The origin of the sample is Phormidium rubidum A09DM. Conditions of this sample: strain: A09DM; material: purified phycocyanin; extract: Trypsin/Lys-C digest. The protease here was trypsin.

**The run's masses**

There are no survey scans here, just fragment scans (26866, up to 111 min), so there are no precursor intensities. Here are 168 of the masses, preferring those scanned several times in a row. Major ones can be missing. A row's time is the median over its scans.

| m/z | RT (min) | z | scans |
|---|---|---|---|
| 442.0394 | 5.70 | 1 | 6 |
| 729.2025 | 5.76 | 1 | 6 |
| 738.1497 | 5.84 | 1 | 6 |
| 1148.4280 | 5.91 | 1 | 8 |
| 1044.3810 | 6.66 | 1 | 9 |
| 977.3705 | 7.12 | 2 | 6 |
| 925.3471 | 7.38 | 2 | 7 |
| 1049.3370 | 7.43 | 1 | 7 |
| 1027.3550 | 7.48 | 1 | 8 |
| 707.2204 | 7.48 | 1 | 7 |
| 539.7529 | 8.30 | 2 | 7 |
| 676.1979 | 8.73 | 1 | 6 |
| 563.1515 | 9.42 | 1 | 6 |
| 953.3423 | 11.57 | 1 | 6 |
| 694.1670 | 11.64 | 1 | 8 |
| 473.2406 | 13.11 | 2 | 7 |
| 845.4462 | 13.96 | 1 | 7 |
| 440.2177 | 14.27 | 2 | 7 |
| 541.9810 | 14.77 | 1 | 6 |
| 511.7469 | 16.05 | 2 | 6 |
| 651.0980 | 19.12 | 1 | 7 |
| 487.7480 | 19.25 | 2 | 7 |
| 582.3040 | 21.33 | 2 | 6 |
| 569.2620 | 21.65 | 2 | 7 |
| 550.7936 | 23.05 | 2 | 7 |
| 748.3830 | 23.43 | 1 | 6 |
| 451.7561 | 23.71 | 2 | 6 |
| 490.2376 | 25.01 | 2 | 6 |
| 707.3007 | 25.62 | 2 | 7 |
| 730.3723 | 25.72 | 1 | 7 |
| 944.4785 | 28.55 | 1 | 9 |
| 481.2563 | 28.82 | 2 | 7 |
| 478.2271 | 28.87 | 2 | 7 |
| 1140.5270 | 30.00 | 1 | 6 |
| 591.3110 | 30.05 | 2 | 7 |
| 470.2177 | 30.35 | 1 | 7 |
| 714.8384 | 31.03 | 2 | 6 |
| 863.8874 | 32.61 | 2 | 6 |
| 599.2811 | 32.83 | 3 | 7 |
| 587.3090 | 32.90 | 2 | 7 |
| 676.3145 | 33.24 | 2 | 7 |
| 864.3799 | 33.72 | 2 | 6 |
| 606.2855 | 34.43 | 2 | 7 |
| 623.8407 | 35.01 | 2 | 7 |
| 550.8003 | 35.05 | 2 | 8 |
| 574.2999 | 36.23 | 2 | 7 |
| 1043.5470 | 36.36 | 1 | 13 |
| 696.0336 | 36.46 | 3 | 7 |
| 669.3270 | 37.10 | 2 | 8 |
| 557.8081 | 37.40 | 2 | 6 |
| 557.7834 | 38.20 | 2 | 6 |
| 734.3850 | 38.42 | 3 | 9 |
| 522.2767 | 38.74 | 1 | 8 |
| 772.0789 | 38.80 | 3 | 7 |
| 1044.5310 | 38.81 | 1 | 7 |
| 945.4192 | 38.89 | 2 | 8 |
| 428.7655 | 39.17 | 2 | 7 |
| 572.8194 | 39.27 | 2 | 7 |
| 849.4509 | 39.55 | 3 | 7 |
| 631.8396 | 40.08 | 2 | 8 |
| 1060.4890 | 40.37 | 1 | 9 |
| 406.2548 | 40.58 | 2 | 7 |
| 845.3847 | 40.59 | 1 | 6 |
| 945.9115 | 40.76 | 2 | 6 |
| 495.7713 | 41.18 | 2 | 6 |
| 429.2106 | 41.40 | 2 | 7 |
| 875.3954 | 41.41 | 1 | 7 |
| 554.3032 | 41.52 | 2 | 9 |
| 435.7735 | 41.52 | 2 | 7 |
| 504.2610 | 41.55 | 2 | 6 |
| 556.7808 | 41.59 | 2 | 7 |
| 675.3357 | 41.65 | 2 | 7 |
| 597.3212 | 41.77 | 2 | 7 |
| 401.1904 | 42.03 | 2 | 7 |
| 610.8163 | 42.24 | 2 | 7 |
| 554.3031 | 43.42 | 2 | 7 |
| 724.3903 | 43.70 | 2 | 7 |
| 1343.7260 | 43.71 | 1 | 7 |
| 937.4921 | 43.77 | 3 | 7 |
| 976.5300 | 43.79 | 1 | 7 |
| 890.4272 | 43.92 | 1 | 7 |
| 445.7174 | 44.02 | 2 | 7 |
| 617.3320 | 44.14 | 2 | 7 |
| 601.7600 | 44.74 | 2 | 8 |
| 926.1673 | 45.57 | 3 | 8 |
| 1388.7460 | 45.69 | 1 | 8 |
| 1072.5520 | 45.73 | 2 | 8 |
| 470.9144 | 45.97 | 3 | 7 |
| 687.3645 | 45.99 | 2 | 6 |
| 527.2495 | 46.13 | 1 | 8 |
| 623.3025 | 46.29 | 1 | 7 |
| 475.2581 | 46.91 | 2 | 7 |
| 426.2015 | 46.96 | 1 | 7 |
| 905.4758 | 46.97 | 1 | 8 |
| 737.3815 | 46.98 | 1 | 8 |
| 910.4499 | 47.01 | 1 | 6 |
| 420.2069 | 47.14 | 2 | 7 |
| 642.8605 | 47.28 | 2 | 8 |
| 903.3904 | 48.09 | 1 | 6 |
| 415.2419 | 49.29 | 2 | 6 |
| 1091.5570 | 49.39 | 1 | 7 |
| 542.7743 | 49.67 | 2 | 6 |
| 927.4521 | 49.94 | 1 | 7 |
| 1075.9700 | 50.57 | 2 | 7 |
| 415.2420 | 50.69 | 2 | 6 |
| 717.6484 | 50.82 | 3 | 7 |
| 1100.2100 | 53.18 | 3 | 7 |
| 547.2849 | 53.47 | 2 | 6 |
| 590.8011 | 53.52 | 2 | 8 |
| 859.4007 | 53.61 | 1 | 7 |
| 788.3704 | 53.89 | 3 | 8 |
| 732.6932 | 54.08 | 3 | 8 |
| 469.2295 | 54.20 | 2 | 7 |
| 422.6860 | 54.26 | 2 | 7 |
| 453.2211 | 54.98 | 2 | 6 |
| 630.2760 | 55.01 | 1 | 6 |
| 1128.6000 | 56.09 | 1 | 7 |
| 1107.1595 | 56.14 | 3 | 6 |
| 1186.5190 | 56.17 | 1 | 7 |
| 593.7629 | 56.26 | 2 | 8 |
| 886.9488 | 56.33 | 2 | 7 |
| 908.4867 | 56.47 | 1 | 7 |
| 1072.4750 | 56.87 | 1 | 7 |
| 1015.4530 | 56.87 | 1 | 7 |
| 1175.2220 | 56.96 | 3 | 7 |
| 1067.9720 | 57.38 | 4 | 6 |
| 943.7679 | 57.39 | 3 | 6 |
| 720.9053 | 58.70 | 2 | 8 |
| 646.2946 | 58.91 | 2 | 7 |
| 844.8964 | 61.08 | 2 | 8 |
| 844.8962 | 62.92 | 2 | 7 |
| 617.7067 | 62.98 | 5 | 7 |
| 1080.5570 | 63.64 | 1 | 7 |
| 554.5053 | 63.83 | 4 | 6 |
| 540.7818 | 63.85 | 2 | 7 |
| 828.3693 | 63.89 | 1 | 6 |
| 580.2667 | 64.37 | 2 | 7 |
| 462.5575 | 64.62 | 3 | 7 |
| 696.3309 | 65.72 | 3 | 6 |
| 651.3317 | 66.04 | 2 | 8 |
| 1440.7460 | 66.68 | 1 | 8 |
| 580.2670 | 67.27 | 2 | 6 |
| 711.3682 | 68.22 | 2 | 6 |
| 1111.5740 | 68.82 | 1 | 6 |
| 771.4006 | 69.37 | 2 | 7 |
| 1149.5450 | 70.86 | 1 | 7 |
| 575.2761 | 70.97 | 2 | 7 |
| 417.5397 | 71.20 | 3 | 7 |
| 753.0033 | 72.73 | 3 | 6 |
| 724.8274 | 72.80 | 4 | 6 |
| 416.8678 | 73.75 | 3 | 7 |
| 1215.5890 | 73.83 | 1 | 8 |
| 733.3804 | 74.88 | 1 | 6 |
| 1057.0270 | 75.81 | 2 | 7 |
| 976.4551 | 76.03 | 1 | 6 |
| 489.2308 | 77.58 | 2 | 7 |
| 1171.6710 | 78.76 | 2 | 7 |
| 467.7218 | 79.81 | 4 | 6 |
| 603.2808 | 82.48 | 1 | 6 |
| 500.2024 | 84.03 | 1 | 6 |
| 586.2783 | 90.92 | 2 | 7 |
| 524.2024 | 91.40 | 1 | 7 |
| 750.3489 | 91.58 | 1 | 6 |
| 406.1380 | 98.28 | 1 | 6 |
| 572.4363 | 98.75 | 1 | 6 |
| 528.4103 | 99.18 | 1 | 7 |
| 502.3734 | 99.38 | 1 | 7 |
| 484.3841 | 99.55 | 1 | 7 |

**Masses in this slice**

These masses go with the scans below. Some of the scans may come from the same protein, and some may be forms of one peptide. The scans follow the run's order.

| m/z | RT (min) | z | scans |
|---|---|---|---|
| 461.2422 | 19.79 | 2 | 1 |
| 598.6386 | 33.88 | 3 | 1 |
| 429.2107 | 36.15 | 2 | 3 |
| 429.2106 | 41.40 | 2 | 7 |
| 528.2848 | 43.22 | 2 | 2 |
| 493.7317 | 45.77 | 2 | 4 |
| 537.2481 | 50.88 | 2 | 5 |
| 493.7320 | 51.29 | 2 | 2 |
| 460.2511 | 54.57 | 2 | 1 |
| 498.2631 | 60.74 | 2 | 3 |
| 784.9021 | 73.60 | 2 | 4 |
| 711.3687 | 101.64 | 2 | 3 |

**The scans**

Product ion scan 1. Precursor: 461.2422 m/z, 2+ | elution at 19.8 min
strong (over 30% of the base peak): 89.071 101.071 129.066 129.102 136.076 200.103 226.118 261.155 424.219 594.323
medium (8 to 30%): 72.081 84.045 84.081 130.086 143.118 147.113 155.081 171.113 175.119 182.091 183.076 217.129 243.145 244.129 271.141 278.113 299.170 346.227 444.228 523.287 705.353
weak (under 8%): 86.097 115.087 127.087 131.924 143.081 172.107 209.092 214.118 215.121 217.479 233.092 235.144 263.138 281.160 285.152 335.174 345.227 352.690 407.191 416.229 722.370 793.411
Peptide call: GAAQAVYNK
Match confidence: almost certain, 99%
From: Phycocyanin, alpha subunit (Osc7112_2008, K9VG69, Phormidium nigroviride)
Peak identities:
ion	m/z
imm V	72.081
imm Q-NH3	84.045
imm K-NH3	84.081
a2	101.071
int(AA-CO)	115.087
b2	129.066
y1-H2O	129.102
y1-NH3	130.086
imm Y	136.076
int(AA)	143.081
int(AV-CO)	143.118
y1	147.113
int(AV)	171.113
a3	172.107
b3-H2O	182.091
b3	200.103
int(VY-CO)	235.144
y2-H2O	243.145
y2-NH3	244.129
y2	261.155
int(VY)	263.138
int(AAQ)	271.141
int(YN)	278.113
int(QAV)	299.170
y3-NH3	407.191
y3	424.219
y4	523.287
y5	594.323
y6-NH3	705.353

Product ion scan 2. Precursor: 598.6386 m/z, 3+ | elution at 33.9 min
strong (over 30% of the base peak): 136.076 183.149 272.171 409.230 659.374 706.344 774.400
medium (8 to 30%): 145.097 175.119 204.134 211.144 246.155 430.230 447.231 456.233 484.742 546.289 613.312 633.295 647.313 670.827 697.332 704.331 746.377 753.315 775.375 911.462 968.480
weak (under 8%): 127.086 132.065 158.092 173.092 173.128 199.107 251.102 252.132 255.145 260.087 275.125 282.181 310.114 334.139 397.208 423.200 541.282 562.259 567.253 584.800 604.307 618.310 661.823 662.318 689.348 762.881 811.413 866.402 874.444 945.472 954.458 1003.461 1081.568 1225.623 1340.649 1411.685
Peptide call: M[+15.9949]KTPLTEAVTAADSQGR as its M+2 isotope
Match confidence: more likely than not, 75%
Alternative assignments: something else, less likely, 25%
From: Phycocyanin, alpha subunit (Osc7112_2008, K9VG69, Phormidium nigroviride), if the peptide is right
Peak identities:
ion	m/z
y1-NH3	158.092
y1	175.119
y4	447.231
b4-H2O	456.233
y5	562.259
y6	633.295
y7	704.331

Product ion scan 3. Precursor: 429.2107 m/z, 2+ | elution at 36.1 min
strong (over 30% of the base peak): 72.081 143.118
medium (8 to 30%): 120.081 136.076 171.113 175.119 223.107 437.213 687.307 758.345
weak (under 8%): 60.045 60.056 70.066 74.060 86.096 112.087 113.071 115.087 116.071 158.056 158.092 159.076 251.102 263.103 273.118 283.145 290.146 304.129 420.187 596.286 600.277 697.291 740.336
Peptide call: IGSYFDR
Match confidence: almost certain, 99%
From: Phycocyanin, beta subunit (Osc7112_2009, K9VE97, Phormidium nigroviride)
Peak identities:
ion	m/z
imm S	60.045
imm L/I	86.096
imm R-NH3	112.087
imm F	120.081
imm Y	136.076
a2	143.118
y1-NH3	158.092
b2	171.113
y1	175.119
int(SY-CO)	223.107
int(SY)	251.102
int(FD)	263.103
y2-NH3	273.118
y2	290.146
y3-NH3	420.187
y3	437.213
y4	600.277
y5	687.307

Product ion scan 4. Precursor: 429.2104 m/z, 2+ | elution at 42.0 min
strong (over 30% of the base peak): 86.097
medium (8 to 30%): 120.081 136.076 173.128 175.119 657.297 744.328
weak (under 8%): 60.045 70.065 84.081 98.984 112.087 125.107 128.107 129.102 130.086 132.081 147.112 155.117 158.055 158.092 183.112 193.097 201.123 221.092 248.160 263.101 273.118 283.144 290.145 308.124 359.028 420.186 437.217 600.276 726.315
Peptide call: ISGYFDR
Match confidence: about even, 60%
Alternative assignments: IGSYFDR, less likely, 15%; something else, less likely, 25%
Two adjacent residues could be the other way round.
Peak identities for the first candidate:
ion	m/z
imm S	60.045
imm L/I	86.097
imm R-NH3	112.087
imm F	120.081
imm Y	136.076
y1-NH3	158.092
a2	173.128
y1	175.119
b2-H2O	183.112
int(GY-CO)	193.097
b2	201.123
int(GY)	221.092
int(FD)	263.101
y2-NH3	273.118
y2	290.145
int(SGY)	308.124
y3-NH3	420.186
y3	437.217
y4	600.276
y5	657.297
y6-H2O	726.315
y6	744.328

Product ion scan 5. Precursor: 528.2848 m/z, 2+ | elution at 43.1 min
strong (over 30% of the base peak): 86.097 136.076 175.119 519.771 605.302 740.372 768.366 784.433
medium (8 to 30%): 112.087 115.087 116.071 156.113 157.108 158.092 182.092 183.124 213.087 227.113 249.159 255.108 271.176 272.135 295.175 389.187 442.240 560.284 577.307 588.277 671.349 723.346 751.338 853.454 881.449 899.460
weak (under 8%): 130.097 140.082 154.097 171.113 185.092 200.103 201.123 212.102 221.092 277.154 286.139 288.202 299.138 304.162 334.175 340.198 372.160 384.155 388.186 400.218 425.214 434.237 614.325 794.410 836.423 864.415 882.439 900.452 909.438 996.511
Peptide call: RDIGYYLR
Match confidence: almost certain, 99%
From: Phycocyanin, alpha subunit (Osc7112_2008, K9VG69, Phormidium nigroviride)
Peak identities:
ion	m/z
imm L/I	86.097
imm R-NH3	112.087
imm Y	136.076
y1-H2O	157.108
y1-NH3	158.092
int(IG)	171.113
y1	175.119
int(GY)	221.092
int(YL-CO)	249.159
b2-NH3	255.108
y2-NH3	271.176
b2	272.135
int(YL)	277.154
int(DIG)	286.139
y2	288.202
int(IGY)	334.175
int(GYY)	384.155
b4-NH3	425.214
y3-NH3	434.237
b4	442.240
precursor-NH3++	519.771
a5	577.307
b5-NH3	588.277
b5	605.302
y4	614.325
y5	671.349
a6	740.372
b6-NH3	751.338
b6	768.366
y6	784.433
a7	853.454
b7-NH3	864.415
b7	881.449
y7-NH3	882.439
y7	899.460

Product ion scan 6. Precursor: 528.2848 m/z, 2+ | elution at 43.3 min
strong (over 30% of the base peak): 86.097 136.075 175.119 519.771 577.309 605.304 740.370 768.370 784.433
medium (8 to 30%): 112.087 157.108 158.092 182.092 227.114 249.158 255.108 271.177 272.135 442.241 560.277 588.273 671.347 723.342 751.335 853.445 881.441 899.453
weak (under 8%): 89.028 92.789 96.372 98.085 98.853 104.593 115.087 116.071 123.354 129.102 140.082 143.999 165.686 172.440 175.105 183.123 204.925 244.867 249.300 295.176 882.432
Same precursor as scan 5 and at about the same time. Recurring here: that scan's b4, b5, b6, b7, y1, y5, y6 and y7.
Peptide call: RDIGYYLR
Match confidence: almost certain, 99%
From: Phycocyanin, alpha subunit (Osc7112_2008, K9VG69, Phormidium nigroviride)
Peak identities:
ion	m/z
imm L/I	86.097
imm R-NH3	112.087
imm Y	136.075
y1-H2O	157.108
y1-NH3	158.092
y1	175.119
b2-NH3	255.108
y2-NH3	271.177
b2	272.135
b4	442.241
precursor-NH3++	519.771
a5	577.309
b5-NH3	588.273
b5	605.304
y5	671.347
a6	740.370
b6-NH3	751.335
b6	768.370
y6	784.433
b7	881.441
y7-NH3	882.432
y7	899.453

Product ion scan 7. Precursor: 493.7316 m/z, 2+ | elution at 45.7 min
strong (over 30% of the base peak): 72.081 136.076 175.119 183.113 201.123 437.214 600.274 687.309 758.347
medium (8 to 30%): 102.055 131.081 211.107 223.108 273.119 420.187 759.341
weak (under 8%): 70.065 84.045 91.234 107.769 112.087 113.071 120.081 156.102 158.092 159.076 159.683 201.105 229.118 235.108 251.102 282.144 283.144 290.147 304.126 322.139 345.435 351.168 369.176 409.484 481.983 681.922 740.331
Against scan 3, this peptide measures about 129.04 Da heavier. Recurring here: that scan's y1, y2, y3, y4 and y5.
Peptide call: EIGSYFDR
Match confidence: almost certain, 99%
From: Phycocyanin, beta subunit (Osc7112_2009, K9VE97, Phormidium nigroviride)
Peak identities:
ion	m/z
imm E-H2O	84.045
a1	102.055
imm R-NH3	112.087
imm F	120.081
imm Y	136.076
y1-NH3	158.092
y1	175.119
int(SY-CO)	223.108
int(SY)	251.102
y2-NH3	273.119
b3-H2O	282.144
y2	290.147
b4-H2O	369.176
y3-NH3	420.187
y3	437.214
y4	600.274
y5	687.309

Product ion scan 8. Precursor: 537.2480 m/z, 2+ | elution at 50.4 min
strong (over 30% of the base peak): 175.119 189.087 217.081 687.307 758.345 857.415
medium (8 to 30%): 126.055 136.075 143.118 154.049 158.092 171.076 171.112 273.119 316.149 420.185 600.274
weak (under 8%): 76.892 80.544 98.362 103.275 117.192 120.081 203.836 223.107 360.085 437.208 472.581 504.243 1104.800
Relative to scan 7, this peptide measures about 87.03 Da heavier. The peaks in common include scan 7's y1, y3, y4 and y5.
Peptide call: SEIGSYFDR
Match confidence: almost certain, 99%
From: Phycocyanin, beta subunit (Osc7112_2009, K9VE97, Phormidium nigroviride)
Peak identities:
ion	m/z
imm F	120.081
imm Y	136.075
int(IG-CO)	143.118
y1-NH3	158.092
int(IG)	171.112
y1	175.119
a2	189.087
b2	217.081
y2-NH3	273.119
y3-NH3	420.185
y3	437.208
y4	600.274
y5	687.307
y7	857.415

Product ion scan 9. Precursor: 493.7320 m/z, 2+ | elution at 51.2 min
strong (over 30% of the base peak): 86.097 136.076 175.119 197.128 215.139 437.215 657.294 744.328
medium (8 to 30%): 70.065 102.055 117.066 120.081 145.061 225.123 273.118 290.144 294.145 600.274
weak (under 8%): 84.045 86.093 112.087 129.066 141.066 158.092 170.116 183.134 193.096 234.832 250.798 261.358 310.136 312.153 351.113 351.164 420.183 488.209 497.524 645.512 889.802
The same precursor as scan 7, but 5 min later. Recurring here: that scan's y1, y2, y3 and y4.
Peptide call: EIGSYFDR
Match confidence: highly likely, 95%
From: Phycocyanin, beta subunit (Osc7112_2009, K9VE97, Phormidium nigroviride)
Peak identities:
ion	m/z
imm E-H2O	84.045
imm L/I	86.097
a1	102.055
imm R-NH3	112.087
int(GS-CO)	117.066
imm F	120.081
imm Y	136.076
int(GS)	145.061
y1-NH3	158.092
y1	175.119
a2	215.139
b2-H2O	225.123
y2-NH3	273.118
y2	290.144
y3-NH3	420.183
y3	437.215
y4	600.274
y6	744.328

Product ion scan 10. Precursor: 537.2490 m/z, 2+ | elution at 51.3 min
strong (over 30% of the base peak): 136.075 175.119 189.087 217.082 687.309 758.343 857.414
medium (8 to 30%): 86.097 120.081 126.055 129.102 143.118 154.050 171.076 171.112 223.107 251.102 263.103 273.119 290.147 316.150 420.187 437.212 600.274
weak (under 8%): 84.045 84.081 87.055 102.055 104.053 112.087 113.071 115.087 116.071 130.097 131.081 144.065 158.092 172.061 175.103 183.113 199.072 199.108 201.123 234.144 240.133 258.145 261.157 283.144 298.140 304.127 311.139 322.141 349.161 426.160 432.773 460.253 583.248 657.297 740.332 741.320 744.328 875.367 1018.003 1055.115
Same precursor as scan 8. Recurring here: that scan's b2, y1, y3, y4, y5 and y7.
Peptide call: SEIGSYFDR
Match confidence: almost certain, 99%
From: Phycocyanin, beta subunit (Osc7112_2009, K9VE97, Phormidium nigroviride)
Peak identities:
ion	m/z
imm E-H2O	84.045
imm L/I	86.097
imm E	102.055
imm R-NH3	112.087
imm F	120.081
imm Y	136.075
int(IG-CO)	143.118
y1-NH3	158.092
int(IG)	171.112
y1	175.119
a2	189.087
b2-H2O	199.072
b2	217.082
int(SY-CO)	223.107
int(IGS-H2O)	240.133
int(SY)	251.102
int(IGS)	258.145
int(FD)	263.103
y2-NH3	273.119
int(YF-CO)	283.144
y2	290.147
int(YF)	311.139
y3-NH3	420.187
y3	437.212
y4-NH3	583.248
y4	600.274
y5	687.309
y6	744.328
y7	857.414

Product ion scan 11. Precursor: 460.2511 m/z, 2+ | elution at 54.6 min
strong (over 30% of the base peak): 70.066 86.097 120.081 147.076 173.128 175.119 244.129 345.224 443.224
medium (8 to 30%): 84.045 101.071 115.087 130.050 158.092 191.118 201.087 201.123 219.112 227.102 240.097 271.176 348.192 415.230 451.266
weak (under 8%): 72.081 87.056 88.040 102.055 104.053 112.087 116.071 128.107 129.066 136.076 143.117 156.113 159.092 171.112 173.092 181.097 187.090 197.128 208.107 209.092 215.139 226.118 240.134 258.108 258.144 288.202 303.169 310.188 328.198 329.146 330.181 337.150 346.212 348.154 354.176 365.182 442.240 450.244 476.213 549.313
Peptide call: none found

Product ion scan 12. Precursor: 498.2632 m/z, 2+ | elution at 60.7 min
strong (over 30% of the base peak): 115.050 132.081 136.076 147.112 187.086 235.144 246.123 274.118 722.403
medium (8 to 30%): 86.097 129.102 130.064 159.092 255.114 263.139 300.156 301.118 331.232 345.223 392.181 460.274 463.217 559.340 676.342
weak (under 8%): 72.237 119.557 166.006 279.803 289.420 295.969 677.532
Peptide call: SWYVEALK
Match confidence: almost certain, 99%
From: Phycocyanin, alpha subunit (Osc7112_2008, K9VG69, Phormidium nigroviride)
Peak identities:
ion	m/z
imm L/I	86.097
y1-H2O	129.102
imm Y	136.076
y1	147.112
imm W	159.092
int(YV-CO)	235.144
a2	246.123
int(YV)	263.139
b2	274.118
int(VEA)	300.156
y3	331.232
int(YVE)	392.181
y4	460.274
int(YVEA)	463.217
y5	559.340
y6	722.403

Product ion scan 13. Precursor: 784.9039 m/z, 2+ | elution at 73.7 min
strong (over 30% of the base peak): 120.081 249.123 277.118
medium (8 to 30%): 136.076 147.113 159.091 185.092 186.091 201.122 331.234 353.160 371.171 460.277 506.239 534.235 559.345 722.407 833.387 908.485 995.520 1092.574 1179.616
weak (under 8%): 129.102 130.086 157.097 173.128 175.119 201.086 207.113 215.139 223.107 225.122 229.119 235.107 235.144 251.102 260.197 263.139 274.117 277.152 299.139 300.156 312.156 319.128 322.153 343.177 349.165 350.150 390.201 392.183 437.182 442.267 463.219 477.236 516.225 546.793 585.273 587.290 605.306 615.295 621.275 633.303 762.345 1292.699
Compared with scan 12, this peptide measures about 573.28 Da heavier. The peaks in common include that scan's y1, y3, y4, y5 and y6.
Peptide call: FELSPSWYVEALK
Match confidence: almost certain, 99%
From: Phycocyanin, alpha subunit (Osc7112_2008, K9VG69, Phormidium nigroviride)
Peak identities:
ion	m/z
imm F	120.081
y1-H2O	129.102
y1-NH3	130.086
imm Y	136.076
y1	147.113
int(SP-CO)	157.097
imm W	159.091
int(LS-CO)	173.128
int(SP)	185.092
int(EA)	201.086
int(LS)	201.122
int(VE)	229.119
int(YV-CO)	235.144
a2	249.123
y2	260.197
int(YV)	263.139
int(SW)	274.117
b2	277.118
int(VEA)	300.156
int(WY-CO)	322.153
y3	331.234
int(WY)	350.150
int(PSW-H2O)	353.160
int(PSW)	371.171
b3	390.201
int(YVE)	392.183
int(SWY)	437.182
y4-H2O	442.267
y4	460.277
int(YVEA)	463.219
b4	477.236
int(PSWY)	534.235
y9++	546.793
y5	559.345
int(PSWYV)	633.303
y6	722.407
int(PSWYVE)	762.345
y7	908.485
y8	995.520
y9	1092.574
y10	1179.616
y11	1292.699

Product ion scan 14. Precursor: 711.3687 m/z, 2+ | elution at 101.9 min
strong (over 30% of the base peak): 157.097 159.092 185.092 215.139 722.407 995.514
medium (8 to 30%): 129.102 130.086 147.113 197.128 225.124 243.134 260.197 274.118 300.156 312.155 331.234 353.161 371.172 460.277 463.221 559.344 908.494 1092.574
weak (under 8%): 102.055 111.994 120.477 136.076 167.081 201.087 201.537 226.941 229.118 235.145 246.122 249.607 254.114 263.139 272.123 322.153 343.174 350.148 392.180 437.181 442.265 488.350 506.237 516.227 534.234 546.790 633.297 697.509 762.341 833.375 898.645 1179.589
Relative to scan 13, the neutral mass is about 147.07 Da lighter. The peaks in common include that scan's y3, y4, y5, y6, y7, y8, y9 and y9++. Moved by the same mass: that scan's b3 to 243.134 (b2 here).
Peptide call: ELSPSWYVEALK
Match confidence: almost certain, 99%
From: Phycocyanin, alpha subunit (Osc7112_2008, K9VG69, Phormidium nigroviride)
Peak identities:
ion	m/z
a1	102.055
y1-H2O	129.102
y1-NH3	130.086
imm Y	136.076
y1	147.113
int(SP-CO)	157.097
imm W	159.092
int(SP-H2O)	167.081
int(SP)	185.092
int(EA)	201.087
a2	215.139
b2-H2O	225.124
int(VE)	229.118
int(YV-CO)	235.145
b2	243.134
int(SW-CO)	246.122
int(SPS-H2O)	254.114
y2	260.197
int(YV)	263.139
int(SPS)	272.123
int(SW)	274.118
int(VEA)	300.156
b3-H2O	312.155
int(WY-CO)	322.153
y3	331.234
int(WY)	350.148
int(PSW-H2O)	353.161
int(PSW)	371.172
int(YVE)	392.180
int(SWY)	437.181
y4-H2O	442.265
y4	460.277
int(YVEA)	463.221
int(PSWY)	534.234
y9++	546.790
y5	559.344
y6	722.407
int(PSWYVE)	762.341
y7	908.494
y8	995.514
y9	1092.574

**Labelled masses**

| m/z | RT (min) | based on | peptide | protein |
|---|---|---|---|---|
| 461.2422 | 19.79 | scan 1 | GAAQAVYNK | Phycocyanin, alpha subunit (K9VG69) |
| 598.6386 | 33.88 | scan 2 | M[+15.9949]KTPLTEAVTAADSQGR as its M+2 isotope (uncertain) | Phycocyanin, alpha subunit (K9VG69), if the peptide is right |
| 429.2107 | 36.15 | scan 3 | IGSYFDR | Phycocyanin, beta subunit (K9VE97) |
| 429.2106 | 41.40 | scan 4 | ISGYFDR (uncertain) | - |
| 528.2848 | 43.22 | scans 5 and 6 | RDIGYYLR | Phycocyanin, alpha subunit (K9VG69) |
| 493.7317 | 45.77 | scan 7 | EIGSYFDR | Phycocyanin, beta subunit (K9VE97) |
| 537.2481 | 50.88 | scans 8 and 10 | SEIGSYFDR | Phycocyanin, beta subunit (K9VE97) |
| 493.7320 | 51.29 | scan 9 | EIGSYFDR | Phycocyanin, beta subunit (K9VE97) |
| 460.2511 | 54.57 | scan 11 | unknown | - |
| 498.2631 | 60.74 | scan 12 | SWYVEALK | Phycocyanin, alpha subunit (K9VG69) |
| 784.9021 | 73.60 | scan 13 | FELSPSWYVEALK | Phycocyanin, alpha subunit (K9VG69) |
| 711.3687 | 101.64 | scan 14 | ELSPSWYVEALK | Phycocyanin, alpha subunit (K9VG69) |

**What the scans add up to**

- Scans 1, 5, 6, 12, 13 and 14: 5 peptides of Phycocyanin, alpha subunit (Osc7112_2008, K9VG69, Phormidium nigroviride). These scans cover residues 54-62, 86-93 and 122-134 of its 162 residues. Scan 2 may belong here too.
- Scans 3, 7, 8, 9 and 10: 3 peptides of Phycocyanin, beta subunit (Osc7112_2009, K9VE97, Phormidium nigroviride). These scans cover residues 158-166 of its 172 residues.